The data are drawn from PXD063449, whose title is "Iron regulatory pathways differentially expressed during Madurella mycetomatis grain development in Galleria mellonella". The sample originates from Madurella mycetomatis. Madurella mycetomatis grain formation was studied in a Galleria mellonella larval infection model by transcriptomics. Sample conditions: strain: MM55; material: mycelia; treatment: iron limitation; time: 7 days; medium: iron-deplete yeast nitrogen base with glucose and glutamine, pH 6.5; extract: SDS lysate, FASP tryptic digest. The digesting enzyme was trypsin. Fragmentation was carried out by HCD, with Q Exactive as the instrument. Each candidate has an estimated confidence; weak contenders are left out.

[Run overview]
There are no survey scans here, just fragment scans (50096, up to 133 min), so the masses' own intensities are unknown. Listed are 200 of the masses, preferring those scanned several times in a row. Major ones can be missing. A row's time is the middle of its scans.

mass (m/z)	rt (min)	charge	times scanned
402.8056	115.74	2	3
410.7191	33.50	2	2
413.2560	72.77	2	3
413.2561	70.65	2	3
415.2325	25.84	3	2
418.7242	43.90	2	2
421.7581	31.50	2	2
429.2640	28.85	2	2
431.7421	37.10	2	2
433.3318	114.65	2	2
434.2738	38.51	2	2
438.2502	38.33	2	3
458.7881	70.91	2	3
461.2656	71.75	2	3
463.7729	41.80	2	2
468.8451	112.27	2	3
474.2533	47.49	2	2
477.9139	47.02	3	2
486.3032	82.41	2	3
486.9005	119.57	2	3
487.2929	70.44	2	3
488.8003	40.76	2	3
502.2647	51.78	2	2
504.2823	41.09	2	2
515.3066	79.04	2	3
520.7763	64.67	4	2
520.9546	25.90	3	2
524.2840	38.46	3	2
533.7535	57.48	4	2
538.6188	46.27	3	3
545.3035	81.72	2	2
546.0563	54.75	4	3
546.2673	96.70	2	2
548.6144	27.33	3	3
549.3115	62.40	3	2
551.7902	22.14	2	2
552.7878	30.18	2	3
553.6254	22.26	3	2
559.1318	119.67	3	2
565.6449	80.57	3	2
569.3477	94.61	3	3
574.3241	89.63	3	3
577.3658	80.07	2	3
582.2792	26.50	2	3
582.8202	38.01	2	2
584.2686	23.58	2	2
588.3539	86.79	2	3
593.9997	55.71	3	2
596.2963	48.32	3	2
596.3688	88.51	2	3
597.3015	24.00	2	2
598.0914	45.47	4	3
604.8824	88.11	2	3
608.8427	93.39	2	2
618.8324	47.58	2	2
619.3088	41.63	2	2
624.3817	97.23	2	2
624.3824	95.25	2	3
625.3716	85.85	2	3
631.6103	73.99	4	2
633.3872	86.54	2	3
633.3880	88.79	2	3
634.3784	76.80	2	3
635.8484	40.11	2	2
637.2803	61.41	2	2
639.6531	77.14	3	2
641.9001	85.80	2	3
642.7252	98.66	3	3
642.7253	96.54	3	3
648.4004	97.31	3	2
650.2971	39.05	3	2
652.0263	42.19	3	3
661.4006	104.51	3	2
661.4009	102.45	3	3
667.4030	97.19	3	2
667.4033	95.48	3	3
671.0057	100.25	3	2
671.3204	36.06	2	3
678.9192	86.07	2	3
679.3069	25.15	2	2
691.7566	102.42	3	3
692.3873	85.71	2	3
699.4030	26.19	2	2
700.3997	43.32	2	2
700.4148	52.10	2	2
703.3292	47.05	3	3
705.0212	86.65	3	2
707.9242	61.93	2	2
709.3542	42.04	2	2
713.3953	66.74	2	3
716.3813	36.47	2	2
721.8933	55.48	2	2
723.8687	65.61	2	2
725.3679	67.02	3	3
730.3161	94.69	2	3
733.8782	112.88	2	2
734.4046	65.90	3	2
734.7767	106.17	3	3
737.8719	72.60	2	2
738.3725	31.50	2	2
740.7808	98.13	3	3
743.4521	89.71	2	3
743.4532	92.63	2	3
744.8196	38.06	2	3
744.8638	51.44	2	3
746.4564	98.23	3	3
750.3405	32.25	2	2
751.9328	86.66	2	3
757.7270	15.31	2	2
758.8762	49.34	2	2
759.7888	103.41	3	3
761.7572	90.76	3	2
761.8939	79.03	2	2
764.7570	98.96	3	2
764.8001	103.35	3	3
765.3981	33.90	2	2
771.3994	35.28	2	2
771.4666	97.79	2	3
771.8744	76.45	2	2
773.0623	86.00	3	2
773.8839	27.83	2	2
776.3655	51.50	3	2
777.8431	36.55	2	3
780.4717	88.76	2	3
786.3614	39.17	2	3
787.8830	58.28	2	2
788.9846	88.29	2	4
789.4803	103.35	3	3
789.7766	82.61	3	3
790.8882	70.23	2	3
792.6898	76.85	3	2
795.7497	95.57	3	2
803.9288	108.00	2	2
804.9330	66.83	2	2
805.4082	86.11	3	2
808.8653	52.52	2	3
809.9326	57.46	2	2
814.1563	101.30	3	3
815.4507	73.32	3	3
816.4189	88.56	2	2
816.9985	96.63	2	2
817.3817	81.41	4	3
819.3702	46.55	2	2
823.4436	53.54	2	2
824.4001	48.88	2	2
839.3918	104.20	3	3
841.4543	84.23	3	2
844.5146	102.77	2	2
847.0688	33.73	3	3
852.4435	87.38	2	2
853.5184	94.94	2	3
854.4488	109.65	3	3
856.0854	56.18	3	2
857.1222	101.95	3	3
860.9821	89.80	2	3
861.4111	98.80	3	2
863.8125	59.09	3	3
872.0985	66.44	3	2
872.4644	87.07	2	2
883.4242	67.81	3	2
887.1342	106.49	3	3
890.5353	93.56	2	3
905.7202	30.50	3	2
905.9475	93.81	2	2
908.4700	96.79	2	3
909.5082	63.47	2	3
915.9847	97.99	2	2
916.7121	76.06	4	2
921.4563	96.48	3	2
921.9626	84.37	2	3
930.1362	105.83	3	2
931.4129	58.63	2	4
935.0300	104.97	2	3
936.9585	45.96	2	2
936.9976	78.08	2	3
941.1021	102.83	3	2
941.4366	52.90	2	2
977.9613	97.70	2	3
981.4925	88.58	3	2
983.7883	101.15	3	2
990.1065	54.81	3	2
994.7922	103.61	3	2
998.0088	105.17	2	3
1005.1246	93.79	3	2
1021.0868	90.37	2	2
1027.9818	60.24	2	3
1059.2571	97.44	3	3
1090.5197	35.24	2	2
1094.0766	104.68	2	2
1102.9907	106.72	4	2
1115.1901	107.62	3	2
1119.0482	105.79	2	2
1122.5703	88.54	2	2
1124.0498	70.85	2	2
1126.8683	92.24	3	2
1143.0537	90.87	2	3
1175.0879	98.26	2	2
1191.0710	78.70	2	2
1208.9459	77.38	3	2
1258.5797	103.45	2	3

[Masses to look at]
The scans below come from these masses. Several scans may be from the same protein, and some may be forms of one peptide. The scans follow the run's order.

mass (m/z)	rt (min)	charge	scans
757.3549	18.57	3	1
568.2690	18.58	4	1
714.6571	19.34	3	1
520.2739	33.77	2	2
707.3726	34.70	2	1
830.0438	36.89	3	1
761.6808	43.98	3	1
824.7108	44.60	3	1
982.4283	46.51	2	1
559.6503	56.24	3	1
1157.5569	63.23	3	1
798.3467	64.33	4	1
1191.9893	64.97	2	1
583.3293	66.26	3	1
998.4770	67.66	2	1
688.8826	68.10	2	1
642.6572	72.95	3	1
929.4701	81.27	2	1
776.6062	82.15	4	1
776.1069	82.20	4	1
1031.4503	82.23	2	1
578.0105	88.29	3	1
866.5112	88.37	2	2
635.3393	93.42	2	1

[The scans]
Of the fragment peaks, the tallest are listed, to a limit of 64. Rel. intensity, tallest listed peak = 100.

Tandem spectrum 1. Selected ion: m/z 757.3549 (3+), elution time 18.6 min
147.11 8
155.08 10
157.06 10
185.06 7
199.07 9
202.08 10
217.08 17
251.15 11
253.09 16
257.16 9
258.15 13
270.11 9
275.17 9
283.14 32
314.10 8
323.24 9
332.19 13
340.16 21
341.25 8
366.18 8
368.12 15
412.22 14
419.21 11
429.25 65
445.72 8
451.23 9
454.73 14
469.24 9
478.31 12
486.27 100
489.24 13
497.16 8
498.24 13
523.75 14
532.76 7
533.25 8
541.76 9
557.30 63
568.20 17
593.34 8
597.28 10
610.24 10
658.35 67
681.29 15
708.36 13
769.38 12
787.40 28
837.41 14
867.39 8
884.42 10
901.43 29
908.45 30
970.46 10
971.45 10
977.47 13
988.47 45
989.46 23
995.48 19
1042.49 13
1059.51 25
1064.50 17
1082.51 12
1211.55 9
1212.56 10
Interpreted peaks: y1 +K (147.11), y2 +Q (275.17), y3 +G (332.19), y4 +P (429.25), y5 +G (486.27), y6 +A (557.30), y7 +T (658.35), y8 +E (787.40), y9 +N (901.43), y10 +S (988.47), y11 +A (1059.51), b3 +KVI (341.25), b4 +H (478.31), b5 +D (593.34), b6 +D (708.36), b7 +E (837.41), b7^2+ (419.21), b8 +A (908.45), b8^2+ (454.73), b9 +S (995.48), b9^2+ (498.24), b10 +S (1082.51), b10^2+ (541.76), b11 +E (1211.55), y2-H2O (257.16), y2-NH3 (258.15), y4-NH3 (412.22), y5-NH3 (469.24), y8-H2O (769.38), y9-NH3 (884.42), y10-H2O (970.46), y10-NH3 (971.45), y11-NH3 (1042.49), b3-H2O (323.24), b8-H2O^2+ (445.72), b9-H2O (977.47), b9-H2O^2+ (489.24), b10-H2O (1064.50), b10-H2O^2+ (532.76), b11-H2O^2+ (597.28), int GP (155.08), int SE-H2O (199.07), int SN (202.08), int SE (217.08), int IH (251.15), int HD (253.09), int PGQ (283.14), int GPGQ (340.16), int IHD (366.18), int HDD (368.12), int HDDE (497.16), b10-H2O^2+ 13C (533.25), b11 13C (1212.56)
Likeliest peptide: KVIHDDEASSEASNETAGPGQK (prob. 99%)
Source protein: Globin-sensor domain-containing protein (MMYC01_206306, A0A175VX62)

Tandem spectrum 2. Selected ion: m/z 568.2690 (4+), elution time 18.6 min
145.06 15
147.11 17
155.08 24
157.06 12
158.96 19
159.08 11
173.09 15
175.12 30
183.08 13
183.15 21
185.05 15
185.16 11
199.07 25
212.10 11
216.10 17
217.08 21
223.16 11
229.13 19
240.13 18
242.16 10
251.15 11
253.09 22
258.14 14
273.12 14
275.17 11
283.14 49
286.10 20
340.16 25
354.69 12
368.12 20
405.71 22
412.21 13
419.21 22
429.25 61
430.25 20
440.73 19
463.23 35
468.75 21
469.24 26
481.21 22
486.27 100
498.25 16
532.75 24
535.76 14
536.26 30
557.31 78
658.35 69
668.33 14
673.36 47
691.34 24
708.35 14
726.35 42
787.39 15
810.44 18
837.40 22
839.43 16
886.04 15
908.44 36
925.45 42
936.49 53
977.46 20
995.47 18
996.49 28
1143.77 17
Same neutral mass as scan 1, in a different charge state and at about the same time. Recurring here: that scan's b9^2+, y1, y2, y4, y5, y6, y7 and y8.
Interpreted peaks: y1 +K (147.11), y2 +Q (275.17), y4 +PG (429.25), y5 +G (486.27), y6 +A (557.31), y7 +T (658.35), y8 +E (787.39), b6^2+ (354.69), b7 +E (837.40), b7^2+ (419.21), b8 +A (908.44), b9 +S (995.47), b9^2+ (498.25), y2-NH3 (258.14), y4-NH3 (412.21), y5-NH3 (469.24), b6-NH3 (691.34), b9-H2O (977.46), b10-H2O^2+ (532.75), int GPG (212.10), int PGQ (283.14), int GPGQ (340.16), int HDD (368.12)
Likeliest peptide: KVIHDDEASSEASNETAGPGQK (prob. 99%)
Source protein: Globin-sensor domain-containing protein (MMYC01_206306, A0A175VX62)

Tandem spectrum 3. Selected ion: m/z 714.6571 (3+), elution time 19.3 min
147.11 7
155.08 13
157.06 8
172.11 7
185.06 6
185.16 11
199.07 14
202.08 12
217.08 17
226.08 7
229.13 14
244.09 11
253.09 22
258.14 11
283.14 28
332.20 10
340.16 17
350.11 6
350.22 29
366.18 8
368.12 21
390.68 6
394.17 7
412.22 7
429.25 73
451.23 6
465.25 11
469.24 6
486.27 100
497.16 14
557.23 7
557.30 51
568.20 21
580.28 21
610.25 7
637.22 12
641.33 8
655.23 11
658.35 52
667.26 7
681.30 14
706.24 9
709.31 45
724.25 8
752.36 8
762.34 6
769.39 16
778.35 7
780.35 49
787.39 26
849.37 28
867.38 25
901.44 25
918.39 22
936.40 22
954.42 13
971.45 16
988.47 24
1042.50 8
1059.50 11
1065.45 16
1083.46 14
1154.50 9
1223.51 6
Relative to scan 1, this peptide measures about 128.09 Da lighter. The peaks in common include that scan's y4, y5, y6, y7, y8, y9, y10 and y11. Moved by the same mass: that scan's b4 to 350.22 (b3 here), b5 to 465.25 (b4 here), b6 to 580.28 (b5 here), b7 to 709.31 (b6 here), b8 to 780.35 (b7 here).
Interpreted peaks: y1 +K (147.11), y3 +GQ (332.20), y4 +P (429.25), y5 +G (486.27), y6 +A (557.30), y7 +T (658.35), y8 +E (787.39), y9 +N (901.44), y9^2+ (451.23), y10 +S (988.47), y11 +A (1059.50), b3 +VIH (350.22), b4 +D (465.25), b5 +D (580.28), b6 +E (709.31), b7 +A (780.35), b7^2+ (390.68), b8 +S (867.38), b9 +S (954.42), b10 +E (1083.46), b11 +A (1154.50), y2-NH3 (258.14), y4-NH3 (412.22), y5-NH3 (469.24), y7-NH3 (641.33), y8-H2O (769.39), y10-NH3 (971.45), y11-NH3 (1042.50), b7-H2O (762.34), b8-H2O (849.37), b9-H2O (936.40), b10-H2O (1065.45), b12-H2O (1223.51), a2 (185.16), a7 (752.36), int GP (155.08), int SE-H2O (199.07), int SN (202.08), int SE (217.08), int NE-H2O (226.08), int NE (244.09), int HD (253.09), int PGQ (283.14), int GPGQ (340.16), int IHD (366.18), int HDD (368.12), int HDDE (497.16)
Likeliest peptide: VIHDDEASSEASNETAGPGQK (prob. 99%)
Source protein: Globin-sensor domain-containing protein (MMYC01_206306, A0A175VX62)

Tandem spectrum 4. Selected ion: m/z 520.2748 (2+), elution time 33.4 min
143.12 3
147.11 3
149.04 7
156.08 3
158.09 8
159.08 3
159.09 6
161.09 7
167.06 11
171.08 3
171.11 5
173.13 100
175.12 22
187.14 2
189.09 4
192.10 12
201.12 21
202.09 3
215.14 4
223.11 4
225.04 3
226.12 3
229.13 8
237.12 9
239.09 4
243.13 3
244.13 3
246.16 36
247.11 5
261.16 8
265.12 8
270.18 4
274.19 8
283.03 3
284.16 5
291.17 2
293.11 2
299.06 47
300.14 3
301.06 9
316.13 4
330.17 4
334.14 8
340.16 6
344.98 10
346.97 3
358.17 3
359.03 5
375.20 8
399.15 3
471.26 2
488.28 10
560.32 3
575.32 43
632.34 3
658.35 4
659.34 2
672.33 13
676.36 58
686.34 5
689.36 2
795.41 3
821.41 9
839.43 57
Interpreted peaks: y1 +R (175.12), y2 +A (246.16), y3 +E (375.20), y4 +L (488.28), y5 +S (575.32), y6 +T (676.36), y7 +Y (839.43), b2 +SL (201.12), y1-NH3 (158.09), y2-NH3 (229.13), y3-NH3 (358.17), y4-NH3 (471.26), y6-H2O (658.35), y7-H2O (821.41), a2 (173.13), int TS-CO (161.09), int TS-H2O (171.08), int TS (189.09), int LE-CO (215.14), int YT-CO (237.12), int LE (243.13), int YT-H2O (247.11), int YT (265.12), int SLE (330.17)
Likeliest peptide: SLYTSLEAR (prob. 99%)
Source protein: Globin-sensor domain-containing protein (MMYC01_206306, A0A175VX62)

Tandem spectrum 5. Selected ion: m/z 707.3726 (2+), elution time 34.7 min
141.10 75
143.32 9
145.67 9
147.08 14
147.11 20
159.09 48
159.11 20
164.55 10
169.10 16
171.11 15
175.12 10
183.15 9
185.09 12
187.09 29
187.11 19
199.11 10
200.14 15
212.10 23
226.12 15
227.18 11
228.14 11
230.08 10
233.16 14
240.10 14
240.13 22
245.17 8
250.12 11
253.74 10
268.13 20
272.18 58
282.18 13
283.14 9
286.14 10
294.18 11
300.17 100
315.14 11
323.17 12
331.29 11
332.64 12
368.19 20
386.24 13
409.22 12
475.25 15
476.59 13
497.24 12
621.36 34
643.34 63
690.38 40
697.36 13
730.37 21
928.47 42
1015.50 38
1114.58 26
Interpreted peaks: y1 +K (147.11), y4 +AQE (475.25), y6 +PA (643.34), y7 +S (730.37), y9 +PT (928.47), y10 +S (1015.50), y11 +V (1114.58), b2 +LW (300.17), a2 (272.18), int PAA (240.13), int SPT-H2O (268.13), int SPT (286.14), int PAAQ (368.19), int PAAQE (497.24), imm W (159.09)
Likeliest peptide: LWVSPTSPAAQEK (prob. 99%)
Source protein: Niemann-Pick type C-related protein 1 (MMYC01_209709, A0A175VRS3)

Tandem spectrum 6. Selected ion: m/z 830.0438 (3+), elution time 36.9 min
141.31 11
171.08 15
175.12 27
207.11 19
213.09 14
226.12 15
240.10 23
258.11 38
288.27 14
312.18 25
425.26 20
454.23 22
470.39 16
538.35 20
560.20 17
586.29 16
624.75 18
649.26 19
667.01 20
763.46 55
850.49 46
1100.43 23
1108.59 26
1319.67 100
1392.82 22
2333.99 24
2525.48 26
Interpreted peaks: y1 +R (175.12), y2 +H (312.18), y3 +L (425.26), y4 +I (538.35), y6 +PQ (763.46), y7 +S (850.49), y11 (1319.67), b2-H2O (171.08), b3-H2O (258.11), int PD (213.09), int PQ (226.12)
Likeliest peptide: STSFEGPM[Oxidation]DAEPDEQSPQILHR isolated at M+1 (prob. 90%)
Source protein: Globin-sensor domain-containing protein (MMYC01_206306, A0A175VX62)

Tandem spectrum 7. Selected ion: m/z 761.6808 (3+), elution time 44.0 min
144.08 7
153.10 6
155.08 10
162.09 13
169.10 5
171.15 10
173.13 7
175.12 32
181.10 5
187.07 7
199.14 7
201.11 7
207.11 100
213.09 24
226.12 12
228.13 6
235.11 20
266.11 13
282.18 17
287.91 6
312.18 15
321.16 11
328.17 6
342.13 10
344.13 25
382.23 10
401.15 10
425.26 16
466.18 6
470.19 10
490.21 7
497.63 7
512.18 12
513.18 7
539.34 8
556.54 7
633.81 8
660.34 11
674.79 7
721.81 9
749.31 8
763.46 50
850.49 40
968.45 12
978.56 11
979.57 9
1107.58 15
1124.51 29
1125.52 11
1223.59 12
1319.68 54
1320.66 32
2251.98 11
Interpreted peaks: y1 +R (175.12), y2 +H (312.18), y3 +L (425.26), y6 +PQI (763.46), y6^2+ (382.23), y7 +S (850.49), y8 +Q (978.56), y9 +E (1107.58), y11 +PD (1319.68), y11^2+ (660.34), b2 +SF (235.11), a2 (207.11), int GP (155.08), int EG (187.07), int PD (213.09), int PQ (226.12), int EPD (342.13), int PMD (344.13), int GPMD (401.15), int PDEQ (470.19)
Likeliest peptide: SFEGPMDAEPDEQSPQILHR (prob. 90%)
Source protein: Globin-sensor domain-containing protein (MMYC01_206306, A0A175VX62)

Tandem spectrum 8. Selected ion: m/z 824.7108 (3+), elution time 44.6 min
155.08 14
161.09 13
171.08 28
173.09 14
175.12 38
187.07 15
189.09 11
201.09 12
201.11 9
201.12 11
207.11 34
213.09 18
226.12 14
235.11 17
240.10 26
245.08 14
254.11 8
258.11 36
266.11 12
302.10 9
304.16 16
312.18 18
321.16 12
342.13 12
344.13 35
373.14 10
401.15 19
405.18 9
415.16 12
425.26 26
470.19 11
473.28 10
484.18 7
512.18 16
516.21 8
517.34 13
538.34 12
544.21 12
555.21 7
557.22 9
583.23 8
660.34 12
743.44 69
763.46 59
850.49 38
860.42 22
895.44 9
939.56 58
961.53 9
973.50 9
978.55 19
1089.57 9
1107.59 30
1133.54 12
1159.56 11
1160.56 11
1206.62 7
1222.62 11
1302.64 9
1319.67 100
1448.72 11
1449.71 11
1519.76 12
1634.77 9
Interpreted peaks: y1 +R (175.12), y2 +H (312.18), y3 +L (425.26), y4 +I (538.34), y6 +PQ (763.46), y7 +S (850.49), y8 +Q (978.55), y9 +E (1107.59), y10 +D (1222.62), y11 +P (1319.67), y11^2+ (660.34), y12 +E (1448.72), y13 +A (1519.76), y14 +D (1634.77), b2 +ST (189.09), y8-NH3 (961.53), y9-H2O (1089.57), y11-NH3 (1302.64), b2-H2O (171.08), b3-H2O (258.11), b4-H2O (405.18), a2 (161.09), int GP (155.08), int AE-CO (173.09), int EG (187.07), int AE (201.09), int SF-CO (207.11), int PD (213.09), int PQ (226.12), int SF (235.11), int DE (245.08), int EPD (342.13), int PMD (344.13), int DEQ (373.14), int GPMD (401.15), int EGPM (415.16), int PDEQ (470.19), int PMDAE (544.21), int PDEQS (557.22)
Likeliest peptide: STSFEGPMDAEPDEQSPQILHR isolated at M+1 (prob. 99%)
Source protein: Globin-sensor domain-containing protein (MMYC01_206306, A0A175VX62)

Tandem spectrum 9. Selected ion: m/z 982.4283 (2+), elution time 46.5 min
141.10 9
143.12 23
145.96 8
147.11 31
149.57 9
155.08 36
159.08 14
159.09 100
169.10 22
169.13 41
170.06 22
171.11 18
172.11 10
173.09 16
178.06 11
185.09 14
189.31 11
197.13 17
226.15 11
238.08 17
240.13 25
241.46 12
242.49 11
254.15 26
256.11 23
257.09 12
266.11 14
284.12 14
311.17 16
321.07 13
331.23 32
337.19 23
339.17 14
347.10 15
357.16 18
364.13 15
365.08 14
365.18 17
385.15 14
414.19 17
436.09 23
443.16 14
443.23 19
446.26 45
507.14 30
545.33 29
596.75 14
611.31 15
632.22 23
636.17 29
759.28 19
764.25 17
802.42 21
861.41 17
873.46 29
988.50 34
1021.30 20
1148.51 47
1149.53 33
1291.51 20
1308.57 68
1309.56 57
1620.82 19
Interpreted peaks: y1 +K (147.11), y3 +AL (331.23), y4 +D (446.26), y5 +V (545.33), y7 +EQ (802.42), y8 +A (873.46), y9 +D (988.50), y10 +C[Carbamidomethyl] (1148.51), y11 +C[Carbamidomethyl] (1308.57), y11-NH3 (1291.51), b2-H2O (256.11), b3-H2O (385.15), int GPV (254.15), int EGP-H2O (266.11), int EGP (284.12), int C[Carbamidomethyl]DA (347.10), int PVC[Carbamidomethyl] (357.16), int C[Carbamidomethyl]C[Carbamidomethyl]D (436.09), int C[Carbamidomethyl]C[Carbamidomethyl]DA (507.14), int PVC[Carbamidomethyl]C[Carbamidomethyl]D (632.22), imm W (159.09)
Likeliest peptide: WSEGPVC[Carbamidomethyl]C[Carbamidomethyl]DAEQVDALK (prob. 99%)
Source protein: Niemann-Pick type C-related protein 1 (MMYC01_209709, A0A175VRS3)

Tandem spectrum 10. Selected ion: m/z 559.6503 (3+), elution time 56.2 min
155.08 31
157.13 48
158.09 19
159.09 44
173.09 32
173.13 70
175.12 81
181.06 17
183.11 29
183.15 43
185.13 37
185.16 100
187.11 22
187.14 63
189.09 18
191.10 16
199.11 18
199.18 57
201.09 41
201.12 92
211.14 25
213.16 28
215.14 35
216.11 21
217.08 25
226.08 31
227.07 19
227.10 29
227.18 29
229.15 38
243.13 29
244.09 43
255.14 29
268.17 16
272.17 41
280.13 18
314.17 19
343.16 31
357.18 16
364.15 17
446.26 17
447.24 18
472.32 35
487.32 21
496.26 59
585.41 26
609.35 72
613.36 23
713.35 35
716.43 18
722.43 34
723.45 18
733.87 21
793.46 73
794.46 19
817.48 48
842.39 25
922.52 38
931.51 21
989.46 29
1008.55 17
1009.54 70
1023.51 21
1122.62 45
Interpreted peaks: y1 +R (175.12), y2 +P (272.17), y4 +SH (496.26), y5 +L (609.35), y6 +I (722.43), y7 +A (793.46), y8 +E (922.52), y9 +S (1009.54), y10 +L (1122.62), b2 +VI (213.16), y1-NH3 (158.09), y2-NH3 (255.14), a2 (185.16), int EAI (314.17), int QDV (343.16), int IQD (357.18)
Likeliest peptide: VIQDVLSEAILSHPR (prob. 99%)
Source protein: Globin-sensor domain-containing protein (MMYC01_206306, A0A175VX62)

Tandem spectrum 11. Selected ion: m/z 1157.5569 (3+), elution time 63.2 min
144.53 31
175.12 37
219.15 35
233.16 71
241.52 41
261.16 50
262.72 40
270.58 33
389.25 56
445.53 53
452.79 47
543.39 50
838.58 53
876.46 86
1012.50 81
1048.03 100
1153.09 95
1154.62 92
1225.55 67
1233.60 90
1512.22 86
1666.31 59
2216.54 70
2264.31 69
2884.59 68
Interpreted peaks: y1 +R (175.12), y3 +TI (389.25), y7 (876.46), y19^2+ (1012.50), y20^2+ +A (1048.03), y22^2+ +PL (1153.09), b2 +FL (261.16), a2 (233.16)
Likeliest peptide: FLTSPTNEDC[Carbamidomethyl]PLAGQASYGSAVIVDSERDTIR isolated at M+1 (prob. 60%)
Source protein: Niemann-Pick type C-related protein 1 (MMYC01_209709, A0A175VRS3), if the peptide is right

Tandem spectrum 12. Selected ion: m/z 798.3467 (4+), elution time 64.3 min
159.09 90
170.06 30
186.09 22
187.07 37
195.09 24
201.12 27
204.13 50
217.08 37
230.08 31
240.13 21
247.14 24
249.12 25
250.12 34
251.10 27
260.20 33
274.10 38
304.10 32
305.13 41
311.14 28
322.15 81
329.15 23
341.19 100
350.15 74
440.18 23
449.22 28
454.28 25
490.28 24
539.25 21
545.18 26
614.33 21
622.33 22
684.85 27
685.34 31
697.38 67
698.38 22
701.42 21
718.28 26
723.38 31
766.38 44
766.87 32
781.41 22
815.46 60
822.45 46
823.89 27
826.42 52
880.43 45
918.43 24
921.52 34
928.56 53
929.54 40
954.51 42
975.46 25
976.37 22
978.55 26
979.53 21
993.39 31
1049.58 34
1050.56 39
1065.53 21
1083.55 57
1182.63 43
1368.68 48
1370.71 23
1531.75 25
Interpreted peaks: y2 +GK (204.13), y3 +H (341.19), y4 +L (454.28), y6 +GW (697.38), y7 +E (826.42), y8 +K (954.51), y9 +E (1083.55), y10 +V (1182.63), y12 +GE (1368.68), y12^2+ (684.85), y13 +Y (1531.75), y13^2+ (766.38), y14^2+ +D (823.89), y17^2+ +DGM (975.46), b2 +WY (350.15), b3 +V (449.22), b8 (993.39), y9-H2O (1065.53), b6-NH3 (718.28), b8-NH3 (976.37), a2 (322.15), int GE (187.07), int HG (195.09), int TD (217.08), int ND (230.08), int FT (249.12), int TDG (274.10), int DGM (304.10), int VND (329.15), imm W (159.09)
Likeliest peptide: WYVNDGEEFTDGMDYGEVEKEGWLHGK (prob. 99%)
Source protein: Globin-sensor domain-containing protein (MMYC01_206306, A0A175VX62)

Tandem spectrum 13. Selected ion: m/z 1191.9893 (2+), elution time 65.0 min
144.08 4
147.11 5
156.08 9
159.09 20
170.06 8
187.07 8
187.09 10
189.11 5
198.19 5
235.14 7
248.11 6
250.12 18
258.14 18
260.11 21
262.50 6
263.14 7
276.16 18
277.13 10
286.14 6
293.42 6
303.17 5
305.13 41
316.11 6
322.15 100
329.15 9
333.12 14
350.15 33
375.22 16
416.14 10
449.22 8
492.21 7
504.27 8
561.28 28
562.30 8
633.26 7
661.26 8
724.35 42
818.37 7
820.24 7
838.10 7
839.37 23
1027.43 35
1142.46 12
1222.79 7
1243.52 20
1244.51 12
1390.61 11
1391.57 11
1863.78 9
Relative to scan 12, the neutral mass is about 807.39 Da lighter. Recurring here: scan 12's b2 and b3. Shifted by that mass: scan 12's y9 to 276.16 (y2 here), y12 to 561.28 (y5 here), y13 to 724.35 (y6 here).
Interpreted peaks: y1 +K (147.11), y2 +E (276.16), y3 +V (375.22), y4 +E (504.27), y5 +G (561.28), y6 +Y (724.35), y7 +D (839.37), y9 +GM (1027.43), y10 +D (1142.46), y11 +T (1243.52), b2 +WY (350.15), b3 +V (449.22), y2-H2O (258.14), b5-NH3 (661.26), a2 (322.15), int GE (187.07), int YV-CO (235.14), int YV (263.14), int GEV (286.14), int GEE (316.11), int VND (329.15), int NDGE (416.14), int YVND (492.21), imm W (159.09)
Likeliest peptide: WYVNDGEEFTDGMDYGEVEK (prob. 99%)
Source protein: Globin-sensor domain-containing protein (MMYC01_206306, A0A175VX62)

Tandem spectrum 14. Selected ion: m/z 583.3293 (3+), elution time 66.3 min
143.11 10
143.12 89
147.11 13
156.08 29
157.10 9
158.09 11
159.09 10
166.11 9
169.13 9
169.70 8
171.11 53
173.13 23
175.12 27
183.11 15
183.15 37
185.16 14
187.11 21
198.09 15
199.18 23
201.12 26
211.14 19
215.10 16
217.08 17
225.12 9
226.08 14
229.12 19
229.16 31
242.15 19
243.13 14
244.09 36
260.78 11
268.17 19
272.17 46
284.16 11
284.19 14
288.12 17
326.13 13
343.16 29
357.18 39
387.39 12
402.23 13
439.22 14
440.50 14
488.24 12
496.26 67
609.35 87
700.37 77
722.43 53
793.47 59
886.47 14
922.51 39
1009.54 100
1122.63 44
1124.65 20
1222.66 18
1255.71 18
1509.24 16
Against scan 10, this peptide measures about 71.04 Da heavier. Recurring here: scan 10's y2, y4, y5, y6, y7, y8, y9 and y10. Moved by the same mass: that scan's b2 to 284.19 (b3 here).
Interpreted peaks: y1 +R (175.12), y2 +P (272.17), y4 +SH (496.26), y5 +L (609.35), y6 +I (722.43), y7 +A (793.47), y8 +E (922.51), y9 +S (1009.54), y10 +L (1122.63), b2 +AV (171.11), b3 +I (284.19), y1-NH3 (158.09), a2 (143.12), int LS-CO (173.13), int LS-H2O (183.11), int DV-CO (187.11), int LS (201.12), int DV (215.10), int SE (217.08), int IQ (242.15), int QD (244.09), int SEA (288.12), int QDV (343.16), int IQD (357.18)
Likeliest peptide: AVIQDVLSEAILSHPR (prob. 99%)
Source protein: Globin-sensor domain-containing protein (MMYC01_206306, A0A175VX62)

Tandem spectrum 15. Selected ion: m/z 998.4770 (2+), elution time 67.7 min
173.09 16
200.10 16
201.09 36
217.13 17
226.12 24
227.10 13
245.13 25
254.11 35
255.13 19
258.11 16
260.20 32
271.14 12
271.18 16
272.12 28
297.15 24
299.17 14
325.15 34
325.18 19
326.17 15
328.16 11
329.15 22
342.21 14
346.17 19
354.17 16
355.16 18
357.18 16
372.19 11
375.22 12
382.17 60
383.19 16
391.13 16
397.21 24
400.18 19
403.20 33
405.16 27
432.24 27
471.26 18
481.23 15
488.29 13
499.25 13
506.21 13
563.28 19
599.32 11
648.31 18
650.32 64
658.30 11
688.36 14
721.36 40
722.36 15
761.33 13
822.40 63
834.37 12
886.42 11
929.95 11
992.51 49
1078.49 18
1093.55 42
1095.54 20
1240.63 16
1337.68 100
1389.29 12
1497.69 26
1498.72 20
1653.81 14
Interpreted peaks: y2 +LK (260.20), y3 +D (375.22), y4 +G (432.24), y5 +M (563.28), y6 +S (650.32), y7 +A (721.36), y8 +T (822.40), y10 +GI (992.51), y11 +T (1093.55), y12 +F (1240.63), y13 +P (1337.68), y14 +C[Carbamidomethyl] (1497.69), y16 +GV (1653.81), b2 +EA (201.09), b3 +A (272.12), b5 +AG (400.18), b6 +V (499.25), b3-H2O (254.11), b4-H2O (325.15), b5-H2O (382.17), b6-H2O (481.23), a2 (173.09), a5 (372.19), a6 (471.26), int AAG (200.10), int PF-CO (217.13), int PF (245.13), int AAAG (271.14), int AAGV (299.17), int PFT-H2O (328.16), int PFT (346.17), int SMGD (391.13), int PFTG (403.20), int C[Carbamidomethyl]PF (405.16), int C[Carbamidomethyl]PFT (506.21)
Likeliest peptide: EAAAGVC[Carbamidomethyl]PFTGITASMGDLK (prob. 99%)
Source protein: Globin-sensor domain-containing protein (MMYC01_206306, A0A175VX62)

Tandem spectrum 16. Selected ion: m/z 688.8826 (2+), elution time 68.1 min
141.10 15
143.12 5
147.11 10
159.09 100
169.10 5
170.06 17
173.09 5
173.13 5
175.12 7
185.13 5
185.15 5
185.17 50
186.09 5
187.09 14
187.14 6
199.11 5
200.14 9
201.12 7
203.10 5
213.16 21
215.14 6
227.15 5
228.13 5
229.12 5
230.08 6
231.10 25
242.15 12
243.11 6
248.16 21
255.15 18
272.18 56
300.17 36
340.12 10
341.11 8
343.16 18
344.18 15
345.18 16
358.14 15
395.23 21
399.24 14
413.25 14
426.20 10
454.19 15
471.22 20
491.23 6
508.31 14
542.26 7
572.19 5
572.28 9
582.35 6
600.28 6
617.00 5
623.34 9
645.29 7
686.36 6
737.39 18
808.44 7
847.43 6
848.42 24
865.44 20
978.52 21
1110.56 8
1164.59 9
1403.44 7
Interpreted peaks: y1 +K (147.11), y2 +T (248.16), y3 +F (395.23), y4 +L (508.31), y5 +D (623.34), y6 +N (737.39), y7 +Q (865.44), y8 +I (978.52), y9 +W (1164.59), b2 +VI (213.16), b3 +W (399.24), y7-H2O (847.43), y7-NH3 (848.42), a2 (185.17), int DL-CO (201.12), int DL (229.12), int ND (230.08), int IQ (242.15), int QN (243.11), int IW-CO (272.18), int IW (300.17), int NDL (343.16), int QND (358.14), int IWI (413.25), int IQND (471.22), imm W (159.09)
Likeliest peptide: VIWIQNDLFTK (prob. 99%)
Source protein: Globin-sensor domain-containing protein (MMYC01_206306, A0A175VX62)

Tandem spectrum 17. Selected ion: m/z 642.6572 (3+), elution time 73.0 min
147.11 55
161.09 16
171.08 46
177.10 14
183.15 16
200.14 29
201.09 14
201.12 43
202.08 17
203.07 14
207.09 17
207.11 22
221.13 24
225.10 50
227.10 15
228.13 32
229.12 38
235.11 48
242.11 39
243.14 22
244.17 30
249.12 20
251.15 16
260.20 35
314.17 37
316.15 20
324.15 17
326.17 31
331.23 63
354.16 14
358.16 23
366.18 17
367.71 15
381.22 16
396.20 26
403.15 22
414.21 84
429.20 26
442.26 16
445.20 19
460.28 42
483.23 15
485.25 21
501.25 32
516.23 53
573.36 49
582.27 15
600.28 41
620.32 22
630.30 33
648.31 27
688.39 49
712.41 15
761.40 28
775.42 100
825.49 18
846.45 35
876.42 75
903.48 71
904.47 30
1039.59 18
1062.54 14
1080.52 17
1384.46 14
Interpreted peaks: y1 +K (147.11), y2 +L (260.20), y3 +A (331.23), y4 +E (460.28), y5 +I (573.36), y6 +D (688.39), y7 +S (775.42), y8 +A (846.45), y9 +G (903.48), b3 +YLH (414.21), b4 +S (501.25), b5 +F (648.31), b6 +L (761.40), b7 +D (876.42), b9 +FG (1080.52), y4-H2O (442.26), b3-H2O (396.20), b4-H2O (483.23), b5-H2O (630.30), a5 (620.32), int EA (201.09), int LD-CO (201.12), int SD (203.07), int HS-H2O (207.09), int SF-CO (207.11), int HS (225.10), int LD (229.12), int SF (235.11), int IE (243.14), int LH (251.15), int IEA (314.17), int SDI (316.15), int DIE (358.16), int DIEA (429.20), int SDIE (445.20), int LHSF (485.25)
Likeliest peptide: YLHSFLDFGASDIEALK (prob. 99%)
Source protein: Globin-sensor domain-containing protein (MMYC01_206306, A0A175VX62)

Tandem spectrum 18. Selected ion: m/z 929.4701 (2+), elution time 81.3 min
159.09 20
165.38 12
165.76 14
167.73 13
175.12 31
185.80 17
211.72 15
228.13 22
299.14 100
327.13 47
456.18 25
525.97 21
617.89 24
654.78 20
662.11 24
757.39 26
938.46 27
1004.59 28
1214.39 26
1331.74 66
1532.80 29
Interpreted peaks: y1 +R (175.12), y8 (1004.59), y11 +PTE (1331.74), b2 +YY (327.13), b3 +E (456.18), y13-H2O^2+ (757.39), a2 (299.14)
Likeliest peptide: YYEAPTESLLQQFIR (prob. 90%)
Source protein: Niemann-Pick type C-related protein 1 (MMYC01_209709, A0A175VRS3)

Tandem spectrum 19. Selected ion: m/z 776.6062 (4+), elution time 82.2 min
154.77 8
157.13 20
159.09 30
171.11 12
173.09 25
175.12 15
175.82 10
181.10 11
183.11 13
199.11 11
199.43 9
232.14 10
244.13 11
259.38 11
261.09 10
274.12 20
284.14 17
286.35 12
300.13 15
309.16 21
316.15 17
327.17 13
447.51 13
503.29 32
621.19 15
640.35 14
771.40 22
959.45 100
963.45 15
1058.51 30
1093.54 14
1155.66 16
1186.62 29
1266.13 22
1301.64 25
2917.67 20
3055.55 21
Interpreted peaks: y1 +R (175.12), y2 +G (232.14), y5 +TGI (503.29), y6 +H (640.35), y7 +M (771.40), y9 +GM (959.45), y10 +V (1058.51), y11 +K (1186.62), y12 +D (1301.64), b2 +LC[Carbamidomethyl] (274.12), int GI (171.11), int PT-H2O (181.10), int PT (199.11), int DK (244.13), int ME (261.09), imm W (159.09)
Likeliest peptide: LC[Carbamidomethyl]SDPTQMEFWEYLDKVGMMHTGIGR isolated at M+2 (prob. 90%)
Source protein: Globin-sensor domain-containing protein (MMYC01_206306, A0A175VX62)

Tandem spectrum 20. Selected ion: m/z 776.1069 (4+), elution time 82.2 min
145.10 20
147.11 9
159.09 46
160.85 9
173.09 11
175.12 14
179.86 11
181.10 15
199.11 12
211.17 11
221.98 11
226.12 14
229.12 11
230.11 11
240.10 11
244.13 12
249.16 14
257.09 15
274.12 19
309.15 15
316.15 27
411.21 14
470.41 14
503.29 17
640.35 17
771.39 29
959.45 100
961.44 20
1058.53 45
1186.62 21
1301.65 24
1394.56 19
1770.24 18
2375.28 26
Interpreted peaks: y1 +R (175.12), y5 (503.29), y6 +H (640.35), y7 +M (771.39), y9 +GM (959.45), y10 +V (1058.53), y11 +K (1186.62), y12 +D (1301.65), b2 +LC[Carbamidomethyl] (274.12), int PT-H2O (181.10), int PT (199.11), int LD (229.12), int TQ (230.11), int DK (244.13), imm W (159.09)
Likeliest peptide: LC[Carbamidomethyl]SDPTQMEFWEYLDKVGMMHTGIGR (prob. 90%)
Source protein: Globin-sensor domain-containing protein (MMYC01_206306, A0A175VX62)

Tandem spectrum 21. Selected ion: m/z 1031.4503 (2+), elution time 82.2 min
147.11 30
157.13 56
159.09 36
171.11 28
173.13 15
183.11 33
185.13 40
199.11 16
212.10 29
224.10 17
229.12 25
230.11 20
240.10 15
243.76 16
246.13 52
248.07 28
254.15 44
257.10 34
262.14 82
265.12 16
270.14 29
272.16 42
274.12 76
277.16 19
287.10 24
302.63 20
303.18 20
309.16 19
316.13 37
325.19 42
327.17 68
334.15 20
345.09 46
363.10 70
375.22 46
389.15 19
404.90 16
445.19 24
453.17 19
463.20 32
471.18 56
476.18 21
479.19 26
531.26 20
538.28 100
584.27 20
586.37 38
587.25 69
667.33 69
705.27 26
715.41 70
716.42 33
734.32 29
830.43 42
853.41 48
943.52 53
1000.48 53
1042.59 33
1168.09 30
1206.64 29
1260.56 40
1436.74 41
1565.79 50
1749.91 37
Against scan 20, the neutral mass is about 1039.51 Da lighter. Shared peaks include that scan's b2. Moved by the same mass: scan 20's y11 to 147.11 (y1 here), y12 to 262.14 (y2 here).
Interpreted peaks: y1 +K (147.11), y2 +D (262.14), y3 +L (375.22), y4 +Y (538.28), y5 +E (667.33), y6 +W (853.41), y7 +F (1000.48), y9 +ME (1260.56), b2 +LC[Carbamidomethyl] (274.12), b4 +SD (476.18), a2 (246.13), int PTQ-H2O (309.16), int PTQ (327.17), int C[Carbamidomethyl]SD-H2O (345.09), int C[Carbamidomethyl]SD (363.10), int QME (389.15), int EFW-H2O (445.19), int EFW (463.20), int PTQME (587.25), int PTQMEF (734.32), imm W (159.09)
Likeliest peptide: LC[Carbamidomethyl]SDPTQMEFWEYLDK (prob. 98%)
Source protein: Globin-sensor domain-containing protein (MMYC01_206306, A0A175VX62)

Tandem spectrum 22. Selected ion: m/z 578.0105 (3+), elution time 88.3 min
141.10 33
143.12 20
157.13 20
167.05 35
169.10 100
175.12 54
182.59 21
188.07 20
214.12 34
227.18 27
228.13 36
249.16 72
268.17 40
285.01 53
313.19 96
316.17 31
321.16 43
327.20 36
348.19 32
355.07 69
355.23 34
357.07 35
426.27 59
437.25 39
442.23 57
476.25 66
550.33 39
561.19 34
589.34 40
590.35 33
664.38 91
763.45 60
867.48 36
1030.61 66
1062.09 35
Interpreted peaks: y1 +R (175.12), y3 +VY (437.25), y4 +I (550.33), y5 +N (664.38), y6 +V (763.45), y9 +PAV (1030.61), b4 (476.25), b5 +L (589.34), y2-NH3 (321.16), a2 (249.16), int PAV (268.17), int IQA (313.19), int VNI (327.20), int IQAL (426.27)
Likeliest peptide: YIQALIPAVVNIVYR (prob. 99%)
Source protein: Globin-sensor domain-containing protein (MMYC01_206306, A0A175VX62)

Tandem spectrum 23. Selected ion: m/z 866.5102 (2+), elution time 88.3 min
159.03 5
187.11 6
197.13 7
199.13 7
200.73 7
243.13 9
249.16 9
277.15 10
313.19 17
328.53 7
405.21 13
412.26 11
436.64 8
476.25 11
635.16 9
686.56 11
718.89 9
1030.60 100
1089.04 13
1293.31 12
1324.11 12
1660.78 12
Interpreted peaks: y9 (1030.60), b2 +YI (277.15), b3 +Q (405.21), b4 +A (476.25), a2 (249.16), int IQA (313.19)
Likeliest peptide: YIQALIPAVVNIVYR (prob. 90%)
Source protein: Globin-sensor domain-containing protein (MMYC01_206306, A0A175VX62)

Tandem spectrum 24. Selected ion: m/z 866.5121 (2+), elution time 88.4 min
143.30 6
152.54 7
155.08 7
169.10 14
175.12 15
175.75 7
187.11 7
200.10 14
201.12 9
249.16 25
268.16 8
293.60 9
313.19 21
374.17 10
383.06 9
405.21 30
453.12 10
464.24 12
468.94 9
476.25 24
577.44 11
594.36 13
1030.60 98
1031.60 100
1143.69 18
The same neutral mass as scan 22, in a different charge state and at about the same time. Recurring here: scan 22's b4, y1 and y9.
Interpreted peaks: y1 +R (175.12), y9 (1030.60), y10 +I (1143.69), b3 +YIQ (405.21), b4 +A (476.25), a2 (249.16), int PA (169.10), int QA (200.10), int PAV (268.16), int IQA (313.19), int PAVVNI (594.36)
Likeliest peptide: YIQALIPAVVNIVYR (prob. 90%)
Source protein: Globin-sensor domain-containing protein (MMYC01_206306, A0A175VX62)

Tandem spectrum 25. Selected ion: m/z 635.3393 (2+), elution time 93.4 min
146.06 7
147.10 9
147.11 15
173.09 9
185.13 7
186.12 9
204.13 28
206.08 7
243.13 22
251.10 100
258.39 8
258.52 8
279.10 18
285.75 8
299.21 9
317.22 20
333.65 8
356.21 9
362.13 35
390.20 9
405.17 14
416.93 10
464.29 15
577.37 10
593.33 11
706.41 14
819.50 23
Interpreted peaks: y1 +K (147.11), y2 +G (204.13), y3 +L (317.22), y4 +F (464.29), y5 +E (593.33), y6 +L (706.41), y7 +L (819.50), b2 +DY (279.10), y2-H2O (186.12), y3-H2O (299.21), b3-H2O (362.13), a2 (251.10), int TA (173.09), int AL (185.13), int LE (243.13), int LEF (390.20)
Likeliest peptide: DYTALLEFLGK (prob. 99%)
Source protein: Niemann-Pick type C-related protein 1 (MMYC01_209709, A0A175VRS3)

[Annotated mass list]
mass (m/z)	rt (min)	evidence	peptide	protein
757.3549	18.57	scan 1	KVIHDDEASSEASNETAGPGQK	Globin-sensor domain-containing protein (A0A175VX62)
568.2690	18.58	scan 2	KVIHDDEASSEASNETAGPGQK	Globin-sensor domain-containing protein (A0A175VX62)
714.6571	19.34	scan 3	VIHDDEASSEASNETAGPGQK	Globin-sensor domain-containing protein (A0A175VX62)
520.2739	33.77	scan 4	SLYTSLEAR	Globin-sensor domain-containing protein (A0A175VX62)
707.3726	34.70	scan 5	LWVSPTSPAAQEK	Niemann-Pick type C-related protein 1 (A0A175VRS3)
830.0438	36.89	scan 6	STSFEGPM[Oxidation]DAEPDEQSPQILHR isolated at M+1	Globin-sensor domain-containing protein (A0A175VX62)
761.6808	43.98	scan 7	SFEGPMDAEPDEQSPQILHR	Globin-sensor domain-containing protein (A0A175VX62)
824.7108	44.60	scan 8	STSFEGPMDAEPDEQSPQILHR isolated at M+1	Globin-sensor domain-containing protein (A0A175VX62)
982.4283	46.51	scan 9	WSEGPVC[Carbamidomethyl]C[Carbamidomethyl]DAEQVDALK	Niemann-Pick type C-related protein 1 (A0A175VRS3)
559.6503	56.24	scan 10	VIQDVLSEAILSHPR	Globin-sensor domain-containing protein (A0A175VX62)
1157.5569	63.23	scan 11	FLTSPTNEDC[Carbamidomethyl]PLAGQASYGSAVIVDSERDTIR isolated at M+1 (uncertain)	Niemann-Pick type C-related protein 1 (A0A175VRS3), if the peptide is right
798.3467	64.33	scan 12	WYVNDGEEFTDGMDYGEVEKEGWLHGK	Globin-sensor domain-containing protein (A0A175VX62)
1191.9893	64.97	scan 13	WYVNDGEEFTDGMDYGEVEK	Globin-sensor domain-containing protein (A0A175VX62)
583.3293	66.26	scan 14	AVIQDVLSEAILSHPR	Globin-sensor domain-containing protein (A0A175VX62)
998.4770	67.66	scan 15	EAAAGVC[Carbamidomethyl]PFTGITASMGDLK	Globin-sensor domain-containing protein (A0A175VX62)
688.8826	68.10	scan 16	VIWIQNDLFTK	Globin-sensor domain-containing protein (A0A175VX62)
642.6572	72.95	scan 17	YLHSFLDFGASDIEALK	Globin-sensor domain-containing protein (A0A175VX62)
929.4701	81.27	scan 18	YYEAPTESLLQQFIR	Niemann-Pick type C-related protein 1 (A0A175VRS3)
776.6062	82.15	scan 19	LC[Carbamidomethyl]SDPTQMEFWEYLDKVGMMHTGIGR isolated at M+2	Globin-sensor domain-containing protein (A0A175VX62)
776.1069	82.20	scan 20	LC[Carbamidomethyl]SDPTQMEFWEYLDKVGMMHTGIGR	Globin-sensor domain-containing protein (A0A175VX62)
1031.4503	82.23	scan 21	LC[Carbamidomethyl]SDPTQMEFWEYLDK	Globin-sensor domain-containing protein (A0A175VX62)
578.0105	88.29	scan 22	YIQALIPAVVNIVYR	Globin-sensor domain-containing protein (A0A175VX62)
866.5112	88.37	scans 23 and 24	YIQALIPAVVNIVYR	Globin-sensor domain-containing protein (A0A175VX62)
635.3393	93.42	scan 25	DYTALLEFLGK	Niemann-Pick type C-related protein 1 (A0A175VRS3)

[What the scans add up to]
- Scans 1, 2, 3, 4, 6, 7, 8, 10, 12, 13, 14, 15, 16, 17, 19, 20, 21, 22, 23 and 24: 15 peptides of Globin-sensor domain-containing protein (MMYC01_206306, A0A175VX62). These scans cover residues 16-24, 27-43, 48-62, 78-99, 110-135, 151-166 and 182-261 of its 281 residues.
- Scans 5, 9, 18 and 25: 4 peptides of Niemann-Pick type C-related protein 1 (MMYC01_209709, A0A175VRS3). These scans cover residues 80-96, 188-198, 385-397 and 803-817 of its 1278 residues. Scan 11 may belong here too.